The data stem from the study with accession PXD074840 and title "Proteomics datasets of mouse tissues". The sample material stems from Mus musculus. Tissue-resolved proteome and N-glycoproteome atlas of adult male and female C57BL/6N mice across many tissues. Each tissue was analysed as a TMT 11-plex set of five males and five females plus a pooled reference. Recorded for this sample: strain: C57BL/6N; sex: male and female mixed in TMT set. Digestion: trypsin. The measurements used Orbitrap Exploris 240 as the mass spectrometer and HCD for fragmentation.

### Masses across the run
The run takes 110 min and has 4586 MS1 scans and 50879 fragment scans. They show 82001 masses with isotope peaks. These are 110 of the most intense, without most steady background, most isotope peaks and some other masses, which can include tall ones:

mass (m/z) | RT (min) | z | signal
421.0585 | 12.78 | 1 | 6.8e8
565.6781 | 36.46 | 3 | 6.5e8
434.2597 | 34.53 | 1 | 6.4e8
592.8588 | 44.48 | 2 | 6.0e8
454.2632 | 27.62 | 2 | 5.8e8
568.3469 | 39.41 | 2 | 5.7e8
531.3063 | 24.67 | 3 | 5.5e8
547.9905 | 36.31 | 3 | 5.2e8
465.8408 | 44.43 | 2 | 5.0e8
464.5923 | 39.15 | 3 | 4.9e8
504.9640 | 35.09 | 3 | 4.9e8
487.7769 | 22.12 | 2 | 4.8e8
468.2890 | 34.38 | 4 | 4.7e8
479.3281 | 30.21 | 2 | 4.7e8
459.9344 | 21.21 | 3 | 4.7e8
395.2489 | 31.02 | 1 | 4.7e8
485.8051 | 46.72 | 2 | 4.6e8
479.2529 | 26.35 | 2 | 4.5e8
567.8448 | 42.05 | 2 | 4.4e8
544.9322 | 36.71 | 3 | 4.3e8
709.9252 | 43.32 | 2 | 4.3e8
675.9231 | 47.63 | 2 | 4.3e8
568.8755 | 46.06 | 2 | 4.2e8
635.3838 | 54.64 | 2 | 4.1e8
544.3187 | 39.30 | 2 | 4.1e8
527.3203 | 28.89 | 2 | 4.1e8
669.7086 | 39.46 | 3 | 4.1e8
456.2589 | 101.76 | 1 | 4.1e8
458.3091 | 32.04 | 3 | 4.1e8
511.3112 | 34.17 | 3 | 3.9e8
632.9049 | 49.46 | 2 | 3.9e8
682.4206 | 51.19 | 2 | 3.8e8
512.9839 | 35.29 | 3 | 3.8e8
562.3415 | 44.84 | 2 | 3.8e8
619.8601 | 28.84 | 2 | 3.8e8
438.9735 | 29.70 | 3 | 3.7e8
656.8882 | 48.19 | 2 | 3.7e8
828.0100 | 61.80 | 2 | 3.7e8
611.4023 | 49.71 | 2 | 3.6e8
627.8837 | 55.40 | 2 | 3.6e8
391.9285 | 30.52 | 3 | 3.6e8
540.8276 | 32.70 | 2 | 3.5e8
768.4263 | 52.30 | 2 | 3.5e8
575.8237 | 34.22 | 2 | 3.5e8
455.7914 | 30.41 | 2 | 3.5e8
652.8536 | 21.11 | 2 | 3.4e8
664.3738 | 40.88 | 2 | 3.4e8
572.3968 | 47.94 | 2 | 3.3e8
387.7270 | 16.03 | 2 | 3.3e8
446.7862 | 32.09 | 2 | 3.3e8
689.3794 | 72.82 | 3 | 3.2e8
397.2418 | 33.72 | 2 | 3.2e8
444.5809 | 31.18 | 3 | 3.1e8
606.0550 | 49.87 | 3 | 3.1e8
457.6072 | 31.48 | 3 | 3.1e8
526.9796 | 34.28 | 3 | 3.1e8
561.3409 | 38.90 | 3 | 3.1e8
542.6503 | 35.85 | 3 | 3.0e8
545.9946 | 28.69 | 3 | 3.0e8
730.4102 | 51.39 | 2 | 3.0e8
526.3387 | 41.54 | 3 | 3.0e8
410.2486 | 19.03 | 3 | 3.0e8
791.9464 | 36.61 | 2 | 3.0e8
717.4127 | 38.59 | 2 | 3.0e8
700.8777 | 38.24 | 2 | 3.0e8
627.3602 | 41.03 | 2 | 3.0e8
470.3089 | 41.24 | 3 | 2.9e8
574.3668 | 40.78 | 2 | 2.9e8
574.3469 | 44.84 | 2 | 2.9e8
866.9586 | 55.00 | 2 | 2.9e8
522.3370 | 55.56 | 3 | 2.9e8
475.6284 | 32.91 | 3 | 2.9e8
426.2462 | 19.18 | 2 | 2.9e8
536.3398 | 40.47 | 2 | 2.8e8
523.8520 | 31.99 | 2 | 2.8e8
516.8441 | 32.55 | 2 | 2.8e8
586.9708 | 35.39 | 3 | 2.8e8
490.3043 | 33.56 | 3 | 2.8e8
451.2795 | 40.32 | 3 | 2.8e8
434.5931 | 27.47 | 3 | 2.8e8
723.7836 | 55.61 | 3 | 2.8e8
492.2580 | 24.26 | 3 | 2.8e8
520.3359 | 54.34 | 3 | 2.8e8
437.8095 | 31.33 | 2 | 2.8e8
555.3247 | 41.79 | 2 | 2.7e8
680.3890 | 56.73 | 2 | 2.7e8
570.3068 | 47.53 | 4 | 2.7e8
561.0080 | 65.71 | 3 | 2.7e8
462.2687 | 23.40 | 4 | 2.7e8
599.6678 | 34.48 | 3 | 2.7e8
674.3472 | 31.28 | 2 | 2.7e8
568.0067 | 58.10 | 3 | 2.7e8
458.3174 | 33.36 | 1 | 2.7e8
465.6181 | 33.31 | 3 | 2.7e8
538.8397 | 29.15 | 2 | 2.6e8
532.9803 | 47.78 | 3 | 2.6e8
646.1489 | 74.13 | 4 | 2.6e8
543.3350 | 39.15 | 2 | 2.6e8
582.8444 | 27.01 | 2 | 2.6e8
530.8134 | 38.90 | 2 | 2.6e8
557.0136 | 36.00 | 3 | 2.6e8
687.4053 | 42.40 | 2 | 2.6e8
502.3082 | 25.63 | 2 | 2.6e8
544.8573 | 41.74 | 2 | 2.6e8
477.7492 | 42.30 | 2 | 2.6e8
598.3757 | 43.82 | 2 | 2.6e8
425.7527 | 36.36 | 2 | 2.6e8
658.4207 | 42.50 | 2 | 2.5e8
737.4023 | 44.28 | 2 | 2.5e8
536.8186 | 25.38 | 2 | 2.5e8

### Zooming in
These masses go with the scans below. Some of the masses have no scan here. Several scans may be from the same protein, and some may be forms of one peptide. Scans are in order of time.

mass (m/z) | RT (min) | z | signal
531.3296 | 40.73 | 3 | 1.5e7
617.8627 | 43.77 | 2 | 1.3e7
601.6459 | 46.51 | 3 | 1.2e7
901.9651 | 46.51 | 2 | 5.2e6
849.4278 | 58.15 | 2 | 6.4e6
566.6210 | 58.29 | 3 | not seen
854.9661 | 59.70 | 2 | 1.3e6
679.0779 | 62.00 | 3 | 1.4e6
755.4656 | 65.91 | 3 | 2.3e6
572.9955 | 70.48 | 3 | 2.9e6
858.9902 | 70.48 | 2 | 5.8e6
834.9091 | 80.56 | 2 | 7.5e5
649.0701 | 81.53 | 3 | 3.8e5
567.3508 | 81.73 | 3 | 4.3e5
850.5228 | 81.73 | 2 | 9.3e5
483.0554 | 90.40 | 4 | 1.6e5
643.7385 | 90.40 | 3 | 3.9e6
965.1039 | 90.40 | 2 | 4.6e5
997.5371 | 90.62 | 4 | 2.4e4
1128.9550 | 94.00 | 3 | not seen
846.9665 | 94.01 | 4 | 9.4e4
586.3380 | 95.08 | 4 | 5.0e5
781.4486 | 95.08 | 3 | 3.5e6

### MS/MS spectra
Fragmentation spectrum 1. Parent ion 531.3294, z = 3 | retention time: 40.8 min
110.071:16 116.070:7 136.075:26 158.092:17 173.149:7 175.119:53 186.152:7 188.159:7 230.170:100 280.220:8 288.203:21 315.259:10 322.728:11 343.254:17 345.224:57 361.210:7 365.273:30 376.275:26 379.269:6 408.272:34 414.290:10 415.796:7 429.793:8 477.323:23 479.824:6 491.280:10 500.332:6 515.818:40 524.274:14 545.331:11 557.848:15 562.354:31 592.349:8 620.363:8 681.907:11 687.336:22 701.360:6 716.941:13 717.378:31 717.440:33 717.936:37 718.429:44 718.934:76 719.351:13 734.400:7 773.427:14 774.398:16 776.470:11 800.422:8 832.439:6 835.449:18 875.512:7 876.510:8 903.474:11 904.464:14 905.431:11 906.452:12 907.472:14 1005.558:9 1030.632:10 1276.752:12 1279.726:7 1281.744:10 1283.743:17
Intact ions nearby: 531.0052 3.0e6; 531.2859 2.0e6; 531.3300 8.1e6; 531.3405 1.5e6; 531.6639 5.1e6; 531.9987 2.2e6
Suggested sequence: [TMT6plex]-K[TMT6plex]GITGDWK[TMT6plex]
Match confidence: confident
Not ruled out: none in contention
From: Sulfotransferase 2A8 (Sult2a8, Q8BGL3)
Matched peaks: y1 (376.275); y2 (562.354); y4 (734.400); y5 (835.449); y7 (1005.558); b2++ (322.728); b3++ (379.269); b4++ (429.793); b6 (1030.632); b6++ (515.818); y2-NH3 (545.331); y4-NH3 (717.378); intact tag (230.170)

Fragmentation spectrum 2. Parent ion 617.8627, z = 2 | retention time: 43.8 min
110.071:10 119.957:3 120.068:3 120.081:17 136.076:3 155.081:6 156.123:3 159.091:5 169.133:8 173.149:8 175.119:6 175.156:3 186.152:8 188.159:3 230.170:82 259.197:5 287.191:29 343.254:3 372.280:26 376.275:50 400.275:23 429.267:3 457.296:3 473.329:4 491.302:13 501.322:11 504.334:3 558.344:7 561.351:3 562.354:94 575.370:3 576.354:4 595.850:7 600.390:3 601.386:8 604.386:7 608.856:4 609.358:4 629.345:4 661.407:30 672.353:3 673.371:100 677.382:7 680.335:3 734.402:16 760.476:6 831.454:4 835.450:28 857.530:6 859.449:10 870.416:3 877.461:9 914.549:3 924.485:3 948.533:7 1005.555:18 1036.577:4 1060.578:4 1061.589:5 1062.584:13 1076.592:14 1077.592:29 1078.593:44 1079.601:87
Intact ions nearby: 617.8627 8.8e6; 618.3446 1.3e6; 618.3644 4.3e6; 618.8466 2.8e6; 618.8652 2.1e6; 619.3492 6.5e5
Against scan 1, this peptide measures about 357.26 Da lighter. Recurring here: that scan's y1, y2, y4 and y5. Moved by the same mass: scan 1's b6 to 673.371 (b5 here).
Suggested sequence: [TMT6plex]-GITGDWK[TMT6plex]
Match confidence: confident
Not ruled out: none in contention
From: Sulfotransferase 2A8 (Sult2a8, Q8BGL3)
Matched peaks: y1 (376.275); y2 (562.354); y3 (677.382); y4 (734.402); y5 (835.450); y6 (948.533); b1 (287.191); b2 (400.275); b3 (501.322); b4 (558.344); b5 (673.371); b6 (859.449); a1 (259.197); a2 (372.280); a3 (473.329); a6 (831.454); precursor-H2O++ (608.856); imm W (159.091); intact tag (230.170); precursor-H2O++ iso1 (609.358)

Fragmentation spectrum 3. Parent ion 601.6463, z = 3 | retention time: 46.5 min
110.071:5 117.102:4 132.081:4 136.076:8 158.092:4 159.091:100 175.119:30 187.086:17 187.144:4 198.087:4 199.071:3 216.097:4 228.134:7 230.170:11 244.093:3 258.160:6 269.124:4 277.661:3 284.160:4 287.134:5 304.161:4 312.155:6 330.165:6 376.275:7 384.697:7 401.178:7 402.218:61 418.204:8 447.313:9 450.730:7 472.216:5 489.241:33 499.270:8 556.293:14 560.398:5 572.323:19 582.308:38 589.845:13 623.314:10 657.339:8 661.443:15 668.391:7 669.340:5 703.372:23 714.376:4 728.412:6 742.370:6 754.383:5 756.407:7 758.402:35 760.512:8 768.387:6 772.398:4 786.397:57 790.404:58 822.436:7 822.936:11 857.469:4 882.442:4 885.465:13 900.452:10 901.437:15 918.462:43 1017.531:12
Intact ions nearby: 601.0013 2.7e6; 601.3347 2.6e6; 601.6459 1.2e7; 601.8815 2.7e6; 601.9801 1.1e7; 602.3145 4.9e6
Suggested sequence: [TMT6plex]-GDPTWVQSTIANER
Match confidence: confident
Not ruled out: none in contention
From: Sulfotransferase 2A8 (Sult2a8, Q8BGL3)
Matched peaks: y1 (175.119); y2 (304.161); y3 (418.204); y4 (489.241); y6 (703.372); y7 (790.404); y8 (918.462); y9 (1017.531); b2 (402.218); b3 (499.270); b5 (786.397); b6 (885.465); y1-NH3 (158.092); y2-NH3 (287.134); y3-NH3 (401.178); y4-NH3 (472.216); y7-H2O (772.398); y8-H2O (900.452); y8-NH3 (901.437); y8-H2O++ (450.730); b4-H2O (582.308); b5-H2O (768.387); a5 (758.402); a6 (857.469); internal QS-H2O (198.087); internal QS (216.097); internal VQ (228.134); internal NE (244.093); imm W (159.091); intact tag (230.170)

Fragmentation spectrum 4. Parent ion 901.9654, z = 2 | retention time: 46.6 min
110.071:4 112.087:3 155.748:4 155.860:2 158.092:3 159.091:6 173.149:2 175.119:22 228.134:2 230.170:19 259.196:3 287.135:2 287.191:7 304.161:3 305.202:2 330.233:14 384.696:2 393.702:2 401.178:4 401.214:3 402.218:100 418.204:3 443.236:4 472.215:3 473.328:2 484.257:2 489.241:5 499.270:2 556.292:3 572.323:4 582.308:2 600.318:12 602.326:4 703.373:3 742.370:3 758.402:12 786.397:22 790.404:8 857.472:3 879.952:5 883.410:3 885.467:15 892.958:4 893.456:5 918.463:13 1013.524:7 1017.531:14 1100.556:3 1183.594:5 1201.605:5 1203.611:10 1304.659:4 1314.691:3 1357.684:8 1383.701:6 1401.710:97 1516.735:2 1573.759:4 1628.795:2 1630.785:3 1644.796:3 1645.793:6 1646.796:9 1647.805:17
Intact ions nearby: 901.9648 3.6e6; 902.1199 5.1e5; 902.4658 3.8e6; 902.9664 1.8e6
The same neutral mass as scan 3, in a different charge state and at about the same time. The peaks in common include that scan's y1, y2, y3, y4, y6, y7, y8 and y9.
Suggested sequence: [TMT6plex]-GDPTWVQSTIANER
Match confidence: confident
Not ruled out: none in contention
From: Sulfotransferase 2A8 (Sult2a8, Q8BGL3)
Matched peaks: y1 (175.119); y2 (304.161); y3 (418.204); y4 (489.241); y5 (602.326); y6 (703.373); y7 (790.404); y8 (918.463); y9 (1017.531); y10 (1203.611); y11 (1304.659); y12 (1401.710); y13 (1516.735); b1 (287.191); b2 (402.218); b3 (499.270); b4 (600.318); b5 (786.397); b6 (885.467); b7 (1013.524); b8 (1100.556); b9 (1201.605); b10 (1314.691); y1-NH3 (158.092); y2-NH3 (287.135); y3-NH3 (401.178); y4-NH3 (472.215); y12-H2O (1383.701); b4-H2O (582.308); b9-H2O (1183.594); a1 (259.196); a4 (572.323); a5 (758.402); a6 (857.472); precursor-H2O++ (892.958); precursor-NH3++ (893.456); internal VQ (228.134); internal PTWV (484.257); imm R-NH3 (112.087); imm W (159.091); intact tag (230.170)

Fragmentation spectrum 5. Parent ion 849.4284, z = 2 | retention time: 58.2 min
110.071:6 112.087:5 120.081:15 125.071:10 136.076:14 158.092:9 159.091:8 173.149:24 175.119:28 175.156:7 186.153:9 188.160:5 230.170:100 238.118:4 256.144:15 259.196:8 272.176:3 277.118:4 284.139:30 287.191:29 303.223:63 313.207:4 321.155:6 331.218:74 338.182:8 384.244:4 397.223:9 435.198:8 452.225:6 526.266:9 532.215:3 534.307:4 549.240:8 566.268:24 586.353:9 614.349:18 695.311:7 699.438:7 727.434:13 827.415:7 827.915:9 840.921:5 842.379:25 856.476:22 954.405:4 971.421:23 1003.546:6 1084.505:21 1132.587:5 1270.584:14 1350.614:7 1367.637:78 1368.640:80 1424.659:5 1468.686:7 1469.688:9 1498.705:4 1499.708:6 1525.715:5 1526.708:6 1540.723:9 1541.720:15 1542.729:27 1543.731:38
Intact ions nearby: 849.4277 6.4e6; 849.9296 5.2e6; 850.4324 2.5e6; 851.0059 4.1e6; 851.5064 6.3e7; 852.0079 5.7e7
Suggested sequence: [TMT6plex]-TPWIEFENNYR
Match confidence: confident
Not ruled out: none in contention
From: Sulfotransferase 2A8 (Sult2a8, Q8BGL3)
Matched peaks: y1 (175.119); y2 (338.182); y3 (452.225); y4 (566.268); y5 (695.311); y6 (842.379); y7 (971.421); y8 (1084.505); y9 (1270.584); y10 (1367.637); b1 (331.218); b3 (614.349); b4 (727.434); b5 (856.476); b6 (1003.546); b7 (1132.587); y1-NH3 (158.092); y2-NH3 (321.155); y3-NH3 (435.198); y4-NH3 (549.240); y10-NH3 (1350.614); a1 (303.223); a3 (586.353); a4 (699.438); precursor-NH3++ (840.921); internal PW-CO (256.144); internal EF (277.118); internal PW (284.139); internal PWI (397.223); internal PWIE (526.266); imm R-NH3 (112.087); imm F (120.081); imm Y (136.076); imm W (159.091); intact tag (230.170); y10 iso1 (1368.640)

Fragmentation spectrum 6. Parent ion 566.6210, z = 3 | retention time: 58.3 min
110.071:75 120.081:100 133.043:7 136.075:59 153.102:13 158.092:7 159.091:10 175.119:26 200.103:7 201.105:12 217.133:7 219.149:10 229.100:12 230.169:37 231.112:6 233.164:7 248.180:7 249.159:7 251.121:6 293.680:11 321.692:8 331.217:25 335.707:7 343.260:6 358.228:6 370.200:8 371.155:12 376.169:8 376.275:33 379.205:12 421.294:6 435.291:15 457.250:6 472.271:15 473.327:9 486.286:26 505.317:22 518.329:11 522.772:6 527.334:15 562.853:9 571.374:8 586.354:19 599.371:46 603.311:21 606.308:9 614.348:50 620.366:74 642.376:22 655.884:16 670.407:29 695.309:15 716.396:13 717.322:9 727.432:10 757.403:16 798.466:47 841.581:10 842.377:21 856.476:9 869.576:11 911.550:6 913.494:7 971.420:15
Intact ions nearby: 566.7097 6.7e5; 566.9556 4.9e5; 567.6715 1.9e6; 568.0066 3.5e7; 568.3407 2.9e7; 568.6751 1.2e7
The same neutral mass as scan 5, in a different charge state and at about the same time. Shared peaks include scan 5's b1, b3, b4, b5, y1, y5, y6 and y7.
Suggested sequence: [TMT6plex]-TPWIEFENNYR
Match confidence: confident
Not ruled out: none in contention
From: Sulfotransferase 2A8 (Sult2a8, Q8BGL3)
Matched peaks: y1 (175.119); y5 (695.309); y6 (842.377); y7 (971.420); b1 (331.217); b3 (614.348); b4 (727.432); b5 (856.476); y1-NH3 (158.092); a3 (586.354); imm F (120.081); imm Y (136.075); imm W (159.091); intact tag (230.169)

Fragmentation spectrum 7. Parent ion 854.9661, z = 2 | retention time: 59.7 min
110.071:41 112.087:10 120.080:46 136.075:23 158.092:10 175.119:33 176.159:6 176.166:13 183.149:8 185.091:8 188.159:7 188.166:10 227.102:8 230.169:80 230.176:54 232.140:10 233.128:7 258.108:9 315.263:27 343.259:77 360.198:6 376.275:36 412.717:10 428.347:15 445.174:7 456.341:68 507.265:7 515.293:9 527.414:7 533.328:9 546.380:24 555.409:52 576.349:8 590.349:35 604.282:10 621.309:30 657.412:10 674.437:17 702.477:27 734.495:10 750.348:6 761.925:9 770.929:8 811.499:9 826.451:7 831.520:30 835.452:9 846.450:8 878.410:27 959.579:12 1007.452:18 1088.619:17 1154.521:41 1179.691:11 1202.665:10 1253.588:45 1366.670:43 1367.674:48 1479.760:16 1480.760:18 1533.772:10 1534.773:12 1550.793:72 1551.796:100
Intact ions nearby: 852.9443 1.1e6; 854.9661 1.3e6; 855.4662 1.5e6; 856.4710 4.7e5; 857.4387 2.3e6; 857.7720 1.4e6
Suggested sequence: [TMT6plex]-LIVFEQENFQGR
Match confidence: confident
Not ruled out: none in contention
From: Beta-crystallin B1 (Crybb1, Q9WVJ5)
Matched peaks: y1 (175.119); y2 (232.140); y3 (360.198); y4 (507.265); y5 (621.309); y6 (750.348); y7 (878.410); y8 (1007.452); y9 (1154.521); y10 (1253.588); y11 (1366.670); b1 (343.259); b2 (456.341); b3 (555.409); b4 (702.477); b5 (831.520); b6 (959.579); b7 (1088.619); b8 (1202.665); y1-NH3 (158.092); y5-NH3 (604.282); a1 (315.263); a2 (428.347); a3 (527.414); precursor-NH3++ (846.450); internal EQ (258.108); imm R-NH3 (112.087); imm F (120.080); intact tag (230.169); y11 iso1 (1367.674)

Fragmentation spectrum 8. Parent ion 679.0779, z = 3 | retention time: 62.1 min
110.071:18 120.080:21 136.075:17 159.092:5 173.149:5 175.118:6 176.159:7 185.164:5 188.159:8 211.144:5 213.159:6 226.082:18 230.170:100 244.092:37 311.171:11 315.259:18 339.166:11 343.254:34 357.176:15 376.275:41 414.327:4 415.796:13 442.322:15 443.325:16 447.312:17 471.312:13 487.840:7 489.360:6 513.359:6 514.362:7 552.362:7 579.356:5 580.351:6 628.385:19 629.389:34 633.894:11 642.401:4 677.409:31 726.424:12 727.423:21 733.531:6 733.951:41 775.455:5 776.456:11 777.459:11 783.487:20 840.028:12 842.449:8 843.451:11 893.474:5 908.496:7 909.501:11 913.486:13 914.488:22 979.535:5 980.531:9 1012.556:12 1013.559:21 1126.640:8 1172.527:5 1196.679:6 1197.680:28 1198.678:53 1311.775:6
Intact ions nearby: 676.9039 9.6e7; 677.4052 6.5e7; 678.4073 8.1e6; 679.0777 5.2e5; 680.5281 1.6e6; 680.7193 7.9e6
Suggested sequence: ENILVLSYEQLK[TMT6plex]K[TMT6plex]
Match confidence: confident
Not ruled out: none in contention
From: Sulfotransferase 2A8 (Sult2a8, Q8BGL3)
Matched peaks: y1 (376.275); y2 (733.531); y4++ (487.840); y5++ (552.362); y6++ (633.894); y7++ (677.409); y8++ (733.951); y9++ (783.487); y10++ (840.028); b2 (244.092); b3 (357.176); b2-H2O (226.082); b3-H2O (339.166); b8-H2O (914.488); imm Y (136.075); intact tag (230.170)

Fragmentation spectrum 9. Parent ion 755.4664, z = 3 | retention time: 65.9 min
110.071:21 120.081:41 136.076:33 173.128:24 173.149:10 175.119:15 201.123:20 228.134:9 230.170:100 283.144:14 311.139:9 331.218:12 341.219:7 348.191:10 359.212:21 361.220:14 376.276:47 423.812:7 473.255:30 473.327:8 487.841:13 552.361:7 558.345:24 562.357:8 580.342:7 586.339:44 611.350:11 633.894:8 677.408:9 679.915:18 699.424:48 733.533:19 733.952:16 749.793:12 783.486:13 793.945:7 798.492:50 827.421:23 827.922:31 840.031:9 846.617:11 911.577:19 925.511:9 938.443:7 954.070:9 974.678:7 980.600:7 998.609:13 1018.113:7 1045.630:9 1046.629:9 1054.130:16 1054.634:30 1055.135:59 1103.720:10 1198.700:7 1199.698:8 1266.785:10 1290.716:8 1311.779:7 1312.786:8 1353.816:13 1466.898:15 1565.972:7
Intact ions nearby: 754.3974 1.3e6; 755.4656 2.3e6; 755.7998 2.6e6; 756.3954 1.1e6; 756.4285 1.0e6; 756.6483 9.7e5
Relative to scan 8, the neutral mass is about 229.17 Da heavier. Recurring here: that scan's y2, y4++, y5++, y6++, y7++, y8++, y9++ and y10++. Moved by the same mass: scan 8's b2 to 473.255, b3 to 586.339.
Suggested sequence: [TMT6plex]-ENILVLSYEQLK[TMT6plex]K[TMT6plex]
Match confidence: confident
Not ruled out: none in contention
From: Sulfotransferase 2A8 (Sult2a8, Q8BGL3)
Matched peaks: y1 (376.276); y2 (733.533); y3 (846.617); y3++ (423.812); y4 (974.678); y4++ (487.841); y5 (1103.720); y5++ (552.361); y6 (1266.785); y6++ (633.894); y7 (1353.816); y7++ (677.408); y8 (1466.898); y8++ (733.952); y9 (1565.972); y9++ (783.486); y10++ (840.031); b1 (359.212); b2 (473.255); b3 (586.339); b4 (699.424); b5 (798.492); b6 (911.577); b7 (998.609); b9 (1290.716); b7-H2O (980.600); a1 (331.218); a3 (558.345); precursor-NH3+++ (749.793); internal LS-CO (173.128); internal LS (201.123); internal NI (228.134); internal NIL (341.219); imm Y (136.076); intact tag (230.170)

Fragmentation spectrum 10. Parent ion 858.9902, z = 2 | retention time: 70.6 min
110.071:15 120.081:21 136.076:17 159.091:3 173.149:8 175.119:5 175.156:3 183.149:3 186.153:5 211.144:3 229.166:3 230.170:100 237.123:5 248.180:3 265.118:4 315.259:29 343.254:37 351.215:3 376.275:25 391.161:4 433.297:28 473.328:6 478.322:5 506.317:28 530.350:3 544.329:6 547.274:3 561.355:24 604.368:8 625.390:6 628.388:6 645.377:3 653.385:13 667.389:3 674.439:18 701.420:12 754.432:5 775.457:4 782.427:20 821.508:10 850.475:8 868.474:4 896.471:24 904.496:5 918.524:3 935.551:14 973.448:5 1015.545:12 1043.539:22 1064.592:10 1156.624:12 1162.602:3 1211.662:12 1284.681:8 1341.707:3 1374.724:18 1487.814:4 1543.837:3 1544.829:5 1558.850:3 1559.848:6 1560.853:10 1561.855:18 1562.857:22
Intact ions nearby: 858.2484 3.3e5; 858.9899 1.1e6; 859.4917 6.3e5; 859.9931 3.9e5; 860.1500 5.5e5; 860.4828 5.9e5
Suggested sequence: [TMT6plex]-IYFENFLQGK[TMT6plex]
Match confidence: confident
Not ruled out: none in contention
From: Sulfotransferase 2A8 (Sult2a8, Q8BGL3)
Matched peaks: y1 (376.275); y2 (433.297); y3 (561.355); y4 (674.439); y5 (821.508); y6 (935.551); y7 (1064.592); y8 (1211.662); y9 (1374.724); b1 (343.254); b2 (506.317); b3 (653.385); b4 (782.427); b5 (896.471); b6 (1043.539); b7 (1156.624); b8 (1284.681); b9 (1341.707); y3-NH3 (544.329); y6-NH3 (918.524); a1 (315.259); a2 (478.322); a3 (625.390); a4 (754.432); a5 (868.474); a6 (1015.545); precursor-NH3++ (850.475); internal FEN (391.161); imm F (120.081); imm Y (136.076); intact tag (230.170)

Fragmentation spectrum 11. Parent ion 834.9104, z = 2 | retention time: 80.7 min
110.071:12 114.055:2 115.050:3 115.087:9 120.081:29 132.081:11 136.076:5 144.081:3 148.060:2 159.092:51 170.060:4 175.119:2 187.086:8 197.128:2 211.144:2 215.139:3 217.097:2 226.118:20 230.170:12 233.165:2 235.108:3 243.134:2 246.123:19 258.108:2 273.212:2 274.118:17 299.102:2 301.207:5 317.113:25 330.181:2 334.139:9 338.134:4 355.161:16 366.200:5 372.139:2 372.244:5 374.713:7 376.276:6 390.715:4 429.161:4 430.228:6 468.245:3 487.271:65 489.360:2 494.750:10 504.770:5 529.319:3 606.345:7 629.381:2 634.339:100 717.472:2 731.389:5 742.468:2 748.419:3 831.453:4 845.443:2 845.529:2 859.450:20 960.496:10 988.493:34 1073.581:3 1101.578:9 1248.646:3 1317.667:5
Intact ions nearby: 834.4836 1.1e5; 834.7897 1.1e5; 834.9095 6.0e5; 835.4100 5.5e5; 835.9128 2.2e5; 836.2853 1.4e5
Suggested sequence: [TMT6plex]-AADFPQELFSWE
Match confidence: confident
Not ruled out: none in contention
From: Sulfotransferase 2A8 (Sult2a8, Q8BGL3)
Matched peaks: y1 (148.060); y2 (334.139); b1 (301.207); b2 (372.244); b3 (487.271); b4 (634.339); b5 (731.389); b6 (859.450); b7 (988.493); b8 (1101.578); b9 (1248.646); b10-H2O (1317.667); a1 (273.212); a4 (606.345); a6 (831.453); a7 (960.496); a8 (1073.581); internal EL-CO (215.139); internal FS-H2O (217.097); internal PQ (226.118); internal FS (235.108); internal EL (243.134); internal SW-CO (246.123); internal QE (258.108); internal SW (274.118); internal PQE (355.161); internal PQEL (468.245); imm F (120.081); imm W (159.092); intact tag (230.170)

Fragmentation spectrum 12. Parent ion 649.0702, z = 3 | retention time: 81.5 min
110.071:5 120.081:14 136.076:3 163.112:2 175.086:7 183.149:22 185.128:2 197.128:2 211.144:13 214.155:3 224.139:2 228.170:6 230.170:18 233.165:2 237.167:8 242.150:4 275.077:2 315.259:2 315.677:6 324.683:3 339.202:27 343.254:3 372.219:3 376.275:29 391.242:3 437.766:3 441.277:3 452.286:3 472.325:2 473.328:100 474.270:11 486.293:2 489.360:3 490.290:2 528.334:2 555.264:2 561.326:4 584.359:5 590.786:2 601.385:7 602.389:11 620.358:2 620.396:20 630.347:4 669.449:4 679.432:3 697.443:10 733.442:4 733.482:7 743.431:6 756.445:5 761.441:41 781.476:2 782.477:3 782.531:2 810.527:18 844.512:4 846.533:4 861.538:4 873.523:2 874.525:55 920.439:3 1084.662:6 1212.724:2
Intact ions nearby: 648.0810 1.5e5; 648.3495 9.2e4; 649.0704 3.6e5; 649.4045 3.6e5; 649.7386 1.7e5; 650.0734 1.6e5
Suggested sequence: [TMT6plex]-LM[Oxidation]ASLLPIQLFPK[TMT6plex]
Match confidence: confident
Not ruled out: none in contention
From: Sulfotransferase 2A8 (Sult2a8, Q8BGL3)
Matched peaks: y1 (376.275); y2 (473.328); y2++ (237.167); y3 (620.396); y4 (733.482); y5 (861.538); b1 (343.254); b2 (490.290); b3 (561.326); b5 (761.441); b6 (874.525); b8 (1084.662); b9 (1212.724); y3-H2O (602.389); y5-NH3 (844.512); b4-CH4SO (584.359); b4-H2O (630.347); b5-CH4SO (697.443); b5-H2O (743.431); b6-CH4SO (810.527); a1 (315.259); a6 (846.533); internal LP-CO (183.149); internal LP (211.144); internal IQ-CO (214.155); internal IQ (242.150); internal PIQ (339.202); internal LPIQ (452.286); imm F (120.081); intact tag (230.170)

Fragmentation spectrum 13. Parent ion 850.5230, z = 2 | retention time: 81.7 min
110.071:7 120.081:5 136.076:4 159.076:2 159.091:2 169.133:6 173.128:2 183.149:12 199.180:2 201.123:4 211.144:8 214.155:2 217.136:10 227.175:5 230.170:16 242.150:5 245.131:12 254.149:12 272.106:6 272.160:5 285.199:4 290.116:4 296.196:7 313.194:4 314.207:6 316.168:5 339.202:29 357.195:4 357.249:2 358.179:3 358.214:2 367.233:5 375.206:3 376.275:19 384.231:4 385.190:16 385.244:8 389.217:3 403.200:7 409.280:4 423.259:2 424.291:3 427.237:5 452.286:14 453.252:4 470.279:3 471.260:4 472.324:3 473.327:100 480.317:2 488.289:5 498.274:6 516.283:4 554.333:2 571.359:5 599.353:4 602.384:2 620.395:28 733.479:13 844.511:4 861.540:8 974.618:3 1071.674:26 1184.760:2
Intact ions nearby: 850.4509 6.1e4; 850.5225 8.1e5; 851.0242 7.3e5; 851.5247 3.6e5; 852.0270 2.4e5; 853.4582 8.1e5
Compared with scan 12, the neutral mass is about 245.16 Da lighter. Recurring here: scan 12's y1, y2, y3, y4 and y5. Moved by the same mass: scan 12's b2 to 245.131, b3 to 316.168, b5 to 516.283.
Suggested sequence: LMASLLPIQLFPK[TMT6plex]
Match confidence: confident
Not ruled out: none in contention
From: Sulfotransferase 2A8 (Sult2a8, Q8BGL3)
Matched peaks: y1 (376.275); y2 (473.327); y3 (620.395); y4 (733.479); y5 (861.540); y6 (974.618); y7 (1071.674); y8 (1184.760); b2 (245.131); b3 (316.168); b4 (403.200); b5 (516.283); y3-H2O (602.384); y5-NH3 (844.511); b4-H2O (385.190); b5-H2O (498.274); a2 (217.136); a4 (375.206); a5 (488.289); internal AS (159.076); internal SL-CO (173.128); internal LP-CO (183.149); internal LL-CO (199.180); internal SL (201.123); internal LP (211.144); internal IQ-CO (214.155); internal LL (227.175); internal IQ (242.150); internal ASL-H2O (254.149); internal MAS-H2O (272.106); internal ASL (272.160); internal MAS (290.116); internal SLL-H2O (296.196); internal SLL (314.207); internal PIQ (339.202); internal LFP (358.214); internal ASLL (385.244); internal QLF (389.217); internal LPIQ (452.286); internal PIQLF (599.353); imm F (120.081); intact tag (230.170)

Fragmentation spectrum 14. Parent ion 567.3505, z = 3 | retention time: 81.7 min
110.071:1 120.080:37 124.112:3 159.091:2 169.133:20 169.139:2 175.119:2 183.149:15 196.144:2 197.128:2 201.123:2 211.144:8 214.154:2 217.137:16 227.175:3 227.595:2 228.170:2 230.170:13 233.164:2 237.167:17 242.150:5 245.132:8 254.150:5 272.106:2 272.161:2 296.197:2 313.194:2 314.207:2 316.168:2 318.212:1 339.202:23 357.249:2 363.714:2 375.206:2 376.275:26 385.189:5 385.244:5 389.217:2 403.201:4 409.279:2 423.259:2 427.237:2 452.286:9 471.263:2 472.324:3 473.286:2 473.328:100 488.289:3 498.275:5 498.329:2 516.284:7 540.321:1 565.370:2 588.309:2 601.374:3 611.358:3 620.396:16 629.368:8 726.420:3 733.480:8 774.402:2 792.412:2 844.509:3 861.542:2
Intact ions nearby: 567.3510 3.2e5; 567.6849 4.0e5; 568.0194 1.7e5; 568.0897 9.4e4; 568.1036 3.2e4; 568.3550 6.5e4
The same neutral mass as scan 13, at another charge and at about the same time. Recurring here: scan 13's b3, b4, b5, y1, y2, y3, y4 and y5.
Suggested sequence: LMASLLPIQLFPK[TMT6plex]
Match confidence: confident
Not ruled out: none in contention
From: Sulfotransferase 2A8 (Sult2a8, Q8BGL3)
Matched peaks: y1 (376.275); y2 (473.328); y2++ (237.167); y3 (620.396); y4 (733.480); y5 (861.542); b2 (245.132); b3 (316.168); b4 (403.201); b5 (516.284); b6 (629.368); b7 (726.420); y5-NH3 (844.509); b4-H2O (385.189); b5-H2O (498.275); b6-H2O (611.358); a2 (217.137); a4 (375.206); a5 (488.289); a6 (601.374); internal LP-CO (183.149); internal SL (201.123); internal LP (211.144); internal IQ-CO (214.154); internal LL (227.175); internal IQ (242.150); internal ASL-H2O (254.150); internal ASL (272.161); internal SLL-H2O (296.197); internal SLL (314.207); internal PIQ (339.202); internal ASLL (385.244); internal QLF (389.217); internal LPIQ (452.286); imm F (120.080); intact tag (230.170)

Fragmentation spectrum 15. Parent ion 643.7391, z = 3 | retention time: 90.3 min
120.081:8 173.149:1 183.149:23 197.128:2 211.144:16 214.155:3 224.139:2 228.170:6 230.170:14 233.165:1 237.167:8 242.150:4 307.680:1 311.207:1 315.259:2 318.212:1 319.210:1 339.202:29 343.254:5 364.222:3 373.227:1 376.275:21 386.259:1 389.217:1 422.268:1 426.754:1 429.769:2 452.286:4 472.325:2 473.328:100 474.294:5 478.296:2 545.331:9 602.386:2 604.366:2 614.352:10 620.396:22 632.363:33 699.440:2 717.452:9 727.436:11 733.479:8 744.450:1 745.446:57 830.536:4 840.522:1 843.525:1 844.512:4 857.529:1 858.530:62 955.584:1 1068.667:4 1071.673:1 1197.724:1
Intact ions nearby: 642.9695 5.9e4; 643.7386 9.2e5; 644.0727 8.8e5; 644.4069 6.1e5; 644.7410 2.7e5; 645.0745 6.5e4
Relative to scan 13, the neutral mass is about 229.16 Da heavier. The peaks in common include scan 13's y1, y2, y3, y4 and y7. Moved by the same mass: that scan's b2 to 474.294, b3 to 545.331, b4 to 632.363, b5 to 745.446.
Suggested sequence: [TMT6plex]-LMASLLPIQLFPK[TMT6plex]
Match confidence: confident
Not ruled out: none in contention
From: Sulfotransferase 2A8 (Sult2a8, Q8BGL3)
Matched peaks: y1 (376.275); y2 (473.328); y2++ (237.167); y3 (620.396); y4 (733.479); y7 (1071.673); b1 (343.254); b2 (474.294); b3 (545.331); b4 (632.363); b5 (745.446); b6 (858.530); b7 (955.584); b8 (1068.667); y3-H2O (602.386); y5-NH3 (844.512); b4-H2O (614.352); b5-H2O (727.436); b6-H2O (840.522); a1 (315.259); a4 (604.366); a5 (717.452); a6 (830.536); internal LP-CO (183.149); internal LP (211.144); internal IQ-CO (214.155); internal IQ (242.150); internal PIQ (339.202); internal QLF (389.217); internal LPIQ (452.286); imm F (120.081); intact tag (230.170)

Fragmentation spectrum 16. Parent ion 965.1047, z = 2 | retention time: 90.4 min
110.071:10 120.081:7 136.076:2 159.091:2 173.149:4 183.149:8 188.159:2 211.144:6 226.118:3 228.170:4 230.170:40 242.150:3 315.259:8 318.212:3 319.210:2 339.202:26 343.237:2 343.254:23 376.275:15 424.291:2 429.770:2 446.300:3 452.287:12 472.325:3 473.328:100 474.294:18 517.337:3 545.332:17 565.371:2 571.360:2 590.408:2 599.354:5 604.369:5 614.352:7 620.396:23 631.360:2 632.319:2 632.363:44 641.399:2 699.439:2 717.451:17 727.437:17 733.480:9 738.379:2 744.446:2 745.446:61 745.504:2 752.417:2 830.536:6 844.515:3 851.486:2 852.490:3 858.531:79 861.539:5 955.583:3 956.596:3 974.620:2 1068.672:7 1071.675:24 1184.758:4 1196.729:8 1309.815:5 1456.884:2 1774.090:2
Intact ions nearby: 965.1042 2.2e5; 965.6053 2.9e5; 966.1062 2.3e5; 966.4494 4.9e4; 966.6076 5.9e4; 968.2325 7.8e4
The same neutral mass as scan 15, in a different charge state and at about the same time. The peaks in common include that scan's b6, b7, b8, y1, y2, y3, y4 and y7.
Suggested sequence: [TMT6plex]-LMASLLPIQLFPK[TMT6plex]
Match confidence: confident
Not ruled out: none in contention
From: Sulfotransferase 2A8 (Sult2a8, Q8BGL3)
Matched peaks: y1 (376.275); y2 (473.328); y3 (620.396); y4 (733.480); y5 (861.539); y6 (974.620); y7 (1071.675); y8 (1184.758); b1 (343.254); b2 (474.294); b3 (545.332); b4 (632.363); b5 (745.446); b6 (858.531); b7 (955.583); b8 (1068.672); b9 (1196.729); b10 (1309.815); b11 (1456.884); y5-NH3 (844.515); b4-H2O (614.352); b5-H2O (727.437); a1 (315.259); a2 (446.300); a3 (517.337); a4 (604.369); a5 (717.451); a6 (830.536); precursor-NH3++ (956.596); internal LP-CO (183.149); internal LP (211.144); internal IQ (242.150); internal PIQ (339.202); internal LPIQ (452.287); internal PIQLF (599.354); imm F (120.081); intact tag (230.170)

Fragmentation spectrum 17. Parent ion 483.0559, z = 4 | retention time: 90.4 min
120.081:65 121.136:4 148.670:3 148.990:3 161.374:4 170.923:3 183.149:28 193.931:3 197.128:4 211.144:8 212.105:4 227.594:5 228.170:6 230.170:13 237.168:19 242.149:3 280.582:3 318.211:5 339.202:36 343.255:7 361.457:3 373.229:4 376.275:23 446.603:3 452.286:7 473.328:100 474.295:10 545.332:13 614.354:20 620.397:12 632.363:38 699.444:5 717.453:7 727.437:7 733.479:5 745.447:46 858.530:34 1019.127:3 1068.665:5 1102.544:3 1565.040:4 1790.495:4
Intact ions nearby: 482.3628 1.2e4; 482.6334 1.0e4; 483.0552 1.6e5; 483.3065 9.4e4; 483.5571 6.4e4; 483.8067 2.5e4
The same neutral mass as scan 16, in a different charge state and at about the same time. Shared peaks include scan 16's b4, b5, b6, b8, y1, y2, y3 and y4.
Suggested sequence: [TMT6plex]-LMASLLPIQLFPK[TMT6plex]
Match confidence: confident
Not ruled out: none in contention
From: Sulfotransferase 2A8 (Sult2a8, Q8BGL3)
Matched peaks: y1 (376.275); y2 (473.328); y2++ (237.168); y3 (620.397); y4 (733.479); b1 (343.255); b2 (474.295); b3 (545.332); b4 (632.363); b5 (745.447); b6 (858.530); b8 (1068.665); b4-H2O (614.354); b5-H2O (727.437); a5 (717.453); internal LP-CO (183.149); internal LP (211.144); internal IQ (242.149); internal PIQ (339.202); internal LPIQ (452.286); imm F (120.081); intact tag (230.170)

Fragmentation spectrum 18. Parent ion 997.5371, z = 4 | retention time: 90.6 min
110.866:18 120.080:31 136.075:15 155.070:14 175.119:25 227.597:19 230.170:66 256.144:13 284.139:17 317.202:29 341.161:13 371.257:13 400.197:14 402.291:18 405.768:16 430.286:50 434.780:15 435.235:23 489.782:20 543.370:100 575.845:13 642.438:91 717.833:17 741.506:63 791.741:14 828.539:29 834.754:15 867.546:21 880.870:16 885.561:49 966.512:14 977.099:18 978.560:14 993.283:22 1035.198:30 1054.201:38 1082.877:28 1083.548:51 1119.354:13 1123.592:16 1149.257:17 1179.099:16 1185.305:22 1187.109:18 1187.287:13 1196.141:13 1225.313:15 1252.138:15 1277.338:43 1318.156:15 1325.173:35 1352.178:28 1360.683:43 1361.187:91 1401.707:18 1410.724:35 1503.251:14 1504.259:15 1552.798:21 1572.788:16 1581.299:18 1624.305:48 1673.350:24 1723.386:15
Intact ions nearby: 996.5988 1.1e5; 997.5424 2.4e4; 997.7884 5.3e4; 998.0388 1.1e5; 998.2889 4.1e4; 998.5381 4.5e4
Suggested sequence: [TMT6plex]-SLIVVSGPWVAFEQSAFRGEMFVLEK[TMT6plex]GEYPR
Match confidence: confident
Not ruled out: none in contention
From: Beta-crystallin B1 (Crybb1, Q9WVJ5)
Matched peaks: y1 (175.119); y3 (435.235); y6 (978.560); y6++ (489.782); y18++ (1187.109); y18+++ (791.741); y19+++ (834.754); y20++ (1325.173); y21++ (1360.683); y23++ (1503.251); y26+++ (1082.877); y27++ (1673.350); b1 (317.202); b2 (430.286); b3 (543.370); b4 (642.438); b5 (741.506); b6 (828.539); b7 (885.561); y21-NH3++ (1352.178); y22-NH3++ (1401.707); b7-H2O (867.546); a2 (402.291); precursor-NH3++++ (993.283); internal PW-CO (256.144); internal PW (284.139); internal GPW (341.161); imm F (120.080); imm Y (136.075); intact tag (230.170); y21++ iso1 (1361.187)

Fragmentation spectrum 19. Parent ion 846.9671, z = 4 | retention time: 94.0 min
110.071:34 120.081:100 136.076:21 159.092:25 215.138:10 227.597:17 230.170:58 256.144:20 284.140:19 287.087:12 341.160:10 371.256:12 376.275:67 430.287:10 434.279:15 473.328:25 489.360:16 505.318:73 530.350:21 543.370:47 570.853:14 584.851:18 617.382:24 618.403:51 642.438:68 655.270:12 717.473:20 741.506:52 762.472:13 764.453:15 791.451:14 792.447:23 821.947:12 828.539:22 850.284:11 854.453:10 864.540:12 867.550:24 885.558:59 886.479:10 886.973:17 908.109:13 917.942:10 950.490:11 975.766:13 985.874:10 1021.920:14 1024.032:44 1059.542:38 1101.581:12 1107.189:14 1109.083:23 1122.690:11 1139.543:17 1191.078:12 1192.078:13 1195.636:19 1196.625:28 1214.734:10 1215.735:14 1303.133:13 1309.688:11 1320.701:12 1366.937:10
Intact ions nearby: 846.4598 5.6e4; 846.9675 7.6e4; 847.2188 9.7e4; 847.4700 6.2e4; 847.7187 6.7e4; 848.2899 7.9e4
Against scan 18, this peptide measures about 602.28 Da lighter. Recurring here: that scan's b2, b3, b4, b5, b6 and b7. Moved by the same mass, divided by the ion's charge: scan 18's y6 to 376.275 (y1 here), y20++ to 1024.032 (y15++ here), y21++ to 1059.542 (y16++ here).
Suggested sequence: [TMT6plex]-SLIVVSGPWVAFEQSAFRGEMFVLEK[TMT6plex]
Match confidence: confident
Not ruled out: none in contention
From: Beta-crystallin B1 (Crybb1, Q9WVJ5)
Matched peaks: y1 (376.275); y2 (505.318); y3 (618.403); y4 (717.473); y5 (864.540); y12++ (821.947); y14++ (950.490); y15++ (1024.032); y16++ (1059.542); y17++ (1109.083); b2 (430.287); b3 (543.370); b4 (642.438); b5 (741.506); b6 (828.539); b7 (885.558); b20++ (1195.636); b7-H2O (867.550); internal PW-CO (256.144); internal PW (284.140); internal GPW (341.160); imm F (120.081); imm W (159.092); intact tag (230.170)

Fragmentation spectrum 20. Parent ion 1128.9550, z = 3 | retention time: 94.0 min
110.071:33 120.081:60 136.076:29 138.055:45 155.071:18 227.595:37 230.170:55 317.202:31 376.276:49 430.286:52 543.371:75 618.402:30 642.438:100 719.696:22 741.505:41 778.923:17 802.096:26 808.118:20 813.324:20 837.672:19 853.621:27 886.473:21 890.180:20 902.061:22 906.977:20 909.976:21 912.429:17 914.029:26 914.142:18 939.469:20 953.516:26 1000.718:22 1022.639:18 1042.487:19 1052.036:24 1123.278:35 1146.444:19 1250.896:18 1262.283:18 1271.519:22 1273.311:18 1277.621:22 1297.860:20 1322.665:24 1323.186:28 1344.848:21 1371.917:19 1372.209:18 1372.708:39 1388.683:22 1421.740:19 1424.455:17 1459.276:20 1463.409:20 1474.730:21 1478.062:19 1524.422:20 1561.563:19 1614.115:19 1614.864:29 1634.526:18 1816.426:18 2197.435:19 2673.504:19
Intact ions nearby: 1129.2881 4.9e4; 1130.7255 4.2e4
Same neutral mass as scan 19, in a different charge state and at about the same time. The peaks in common include scan 19's b2, b3, b4, b5, y1 and y3.
Suggested sequence: [TMT6plex]-SLIVVSGPWVAFEQSAFRGEMFVLEK[TMT6plex]
Match confidence: fairly confident
Not ruled out: none in contention
From: Beta-crystallin B1 (Crybb1, Q9WVJ5)
Matched peaks: y1 (376.276); y3 (618.402); y21++ (1322.665); y22++ (1372.209); y23++ (1421.740); b1 (317.202); b2 (430.286); b3 (543.371); b4 (642.438); b5 (741.505); precursor-NH3+++ (1123.278); imm F (120.081); intact tag (230.170); y22++ iso1 (1372.708)

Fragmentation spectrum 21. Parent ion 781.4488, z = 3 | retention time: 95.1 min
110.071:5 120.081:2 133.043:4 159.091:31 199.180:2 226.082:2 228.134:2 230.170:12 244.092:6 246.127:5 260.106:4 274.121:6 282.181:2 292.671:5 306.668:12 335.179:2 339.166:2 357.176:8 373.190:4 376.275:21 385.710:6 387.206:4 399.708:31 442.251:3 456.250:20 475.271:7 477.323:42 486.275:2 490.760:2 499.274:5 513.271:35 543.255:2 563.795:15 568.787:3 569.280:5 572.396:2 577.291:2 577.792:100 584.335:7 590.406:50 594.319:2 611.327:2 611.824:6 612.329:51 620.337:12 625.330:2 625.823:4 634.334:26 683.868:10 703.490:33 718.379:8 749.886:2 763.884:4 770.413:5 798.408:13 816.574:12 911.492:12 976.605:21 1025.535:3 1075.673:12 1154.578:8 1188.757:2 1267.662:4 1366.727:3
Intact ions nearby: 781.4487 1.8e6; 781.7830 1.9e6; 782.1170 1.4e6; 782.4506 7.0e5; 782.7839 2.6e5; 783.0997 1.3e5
Suggested sequence: [TMT6plex]-SGTHWLNEIVC[Carbamidomethyl]LILTK[TMT6plex]
Match confidence: confident
Not ruled out: none in contention
From: Sulfotransferase 2A8 (Sult2a8, Q8BGL3)
Matched peaks: y1 (376.275); y2 (477.323); y3 (590.406); y4 (703.490); y5 (816.574); y6 (976.605); y7 (1075.673); y8 (1188.757); b3 (475.271); b4 (612.329); b4++ (306.668); b5 (798.408); b5++ (399.708); b6 (911.492); b6++ (456.250); b7 (1025.535); b7++ (513.271); b8 (1154.578); b8++ (577.792); b9 (1267.662); b9++ (634.334); b10 (1366.727); b10++ (683.868); b11++ (763.884); y3-H2O (572.396); b4-H2O (594.319); b8-H2O++ (568.787); b8-NH3++ (569.280); b9-H2O++ (625.330); b9-NH3++ (625.823); a4 (584.335); a5 (770.413); internal NE-H2O (226.082); internal LN (228.134); internal NE (244.092); internal C[Carbamidomethyl]L-CO (246.127); internal VC[Carbamidomethyl] (260.106); internal C[Carbamidomethyl]L (274.121); internal LNE-H2O (339.166); internal LNE (357.176); internal IVC[Carbamidomethyl] (373.190); internal C[Carbamidomethyl]LI (387.206); internal IVC[Carbamidomethyl]L (486.275); internal WLNE (543.255); imm H (110.071); imm C(cam) (133.043); imm W (159.091); intact tag (230.170)

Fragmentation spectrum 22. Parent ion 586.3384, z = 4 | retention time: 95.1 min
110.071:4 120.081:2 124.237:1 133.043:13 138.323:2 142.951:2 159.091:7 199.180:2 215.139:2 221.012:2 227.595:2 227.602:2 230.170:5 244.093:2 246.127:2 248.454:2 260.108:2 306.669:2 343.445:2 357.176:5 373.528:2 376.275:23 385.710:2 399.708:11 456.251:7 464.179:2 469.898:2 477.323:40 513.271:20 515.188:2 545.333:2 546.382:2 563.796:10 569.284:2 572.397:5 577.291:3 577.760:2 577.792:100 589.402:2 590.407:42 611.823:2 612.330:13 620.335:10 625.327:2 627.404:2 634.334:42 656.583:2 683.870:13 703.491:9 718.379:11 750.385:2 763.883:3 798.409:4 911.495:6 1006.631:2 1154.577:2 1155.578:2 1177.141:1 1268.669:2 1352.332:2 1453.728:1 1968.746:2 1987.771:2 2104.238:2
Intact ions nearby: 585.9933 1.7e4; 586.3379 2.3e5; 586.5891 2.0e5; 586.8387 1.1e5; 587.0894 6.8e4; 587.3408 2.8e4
The same neutral mass as scan 21, in a different charge state and at about the same time. The peaks in common include that scan's b8++, b9++, b10++, b11++, y1, y2, y3 and y4.
Suggested sequence: [TMT6plex]-SGTHWLNEIVC[Carbamidomethyl]LILTK[TMT6plex]
Match confidence: confident
Not ruled out: none in contention
From: Sulfotransferase 2A8 (Sult2a8, Q8BGL3)
Matched peaks: y1 (376.275); y2 (477.323); y3 (590.407); y4 (703.491); b4 (612.330); b4++ (306.669); b5 (798.409); b5++ (399.708); b6 (911.495); b6++ (456.251); b7++ (513.271); b8 (1154.577); b8++ (577.792); b9++ (634.334); b10++ (683.870); b11++ (763.883); y3-H2O (572.397); b8-NH3++ (569.284); b9-H2O++ (625.327); internal LT (215.139); internal NE (244.093); internal VC[Carbamidomethyl] (260.108); internal LNE (357.176); imm H (110.071); imm C(cam) (133.043); imm W (159.091); intact tag (230.170); b8 iso1 (1155.578)

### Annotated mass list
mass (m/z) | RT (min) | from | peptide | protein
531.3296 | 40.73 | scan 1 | [TMT6plex]-K[TMT6plex]GITGDWK[TMT6plex] | Sult2a8
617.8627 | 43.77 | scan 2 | [TMT6plex]-GITGDWK[TMT6plex] | Sult2a8
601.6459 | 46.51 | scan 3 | [TMT6plex]-GDPTWVQSTIANER | Sult2a8
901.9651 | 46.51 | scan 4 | [TMT6plex]-GDPTWVQSTIANER | Sult2a8
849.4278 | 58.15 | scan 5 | [TMT6plex]-TPWIEFENNYR | Sult2a8
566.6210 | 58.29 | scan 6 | [TMT6plex]-TPWIEFENNYR | Sult2a8
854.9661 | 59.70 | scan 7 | [TMT6plex]-LIVFEQENFQGR | Crybb1
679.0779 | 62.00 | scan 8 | ENILVLSYEQLK[TMT6plex]K[TMT6plex] | Sult2a8
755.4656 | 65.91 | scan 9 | [TMT6plex]-ENILVLSYEQLK[TMT6plex]K[TMT6plex] | Sult2a8
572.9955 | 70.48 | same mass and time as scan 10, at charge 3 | [TMT6plex]-IYFENFLQGK[TMT6plex] | Sult2a8
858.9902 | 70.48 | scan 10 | [TMT6plex]-IYFENFLQGK[TMT6plex] | Sult2a8
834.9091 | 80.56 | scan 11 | [TMT6plex]-AADFPQELFSWE | Sult2a8
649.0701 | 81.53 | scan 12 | [TMT6plex]-LM[Oxidation]ASLLPIQLFPK[TMT6plex] | Sult2a8
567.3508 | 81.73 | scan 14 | LMASLLPIQLFPK[TMT6plex] | Sult2a8
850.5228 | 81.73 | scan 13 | LMASLLPIQLFPK[TMT6plex] | Sult2a8
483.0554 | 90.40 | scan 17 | [TMT6plex]-LMASLLPIQLFPK[TMT6plex] | Sult2a8
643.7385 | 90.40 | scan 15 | [TMT6plex]-LMASLLPIQLFPK[TMT6plex] | Sult2a8
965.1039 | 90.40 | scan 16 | [TMT6plex]-LMASLLPIQLFPK[TMT6plex] | Sult2a8
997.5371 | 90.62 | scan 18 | [TMT6plex]-SLIVVSGPWVAFEQSAFRGEMFVLEK[TMT6plex]GEYPR | Crybb1
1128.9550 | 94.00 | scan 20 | [TMT6plex]-SLIVVSGPWVAFEQSAFRGEMFVLEK[TMT6plex] | Crybb1
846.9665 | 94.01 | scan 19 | [TMT6plex]-SLIVVSGPWVAFEQSAFRGEMFVLEK[TMT6plex] | Crybb1
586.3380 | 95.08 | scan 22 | [TMT6plex]-SGTHWLNEIVC[Carbamidomethyl]LILTK[TMT6plex] | Sult2a8
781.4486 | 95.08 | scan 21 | [TMT6plex]-SGTHWLNEIVC[Carbamidomethyl]LILTK[TMT6plex] | Sult2a8

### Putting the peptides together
- Scans 1, 2, 3, 4, 5, 6, 8, 9, 10, 11, 12, 13, 14, 15, 16, 17, 21 and 22: 9 peptides of Sulfotransferase 2A8 (Sult2a8, Q8BGL3). These scans cover residues 45-85, 95-107, 148-157, 177-189, 245-252 and 271-282 of its 282 residues.
- Scans 7, 18, 19 and 20: 3 peptides of Beta-crystallin B1 (Crybb1, Q9WVJ5). These scans cover residues 59-70 and 91-121 of its 250 residues.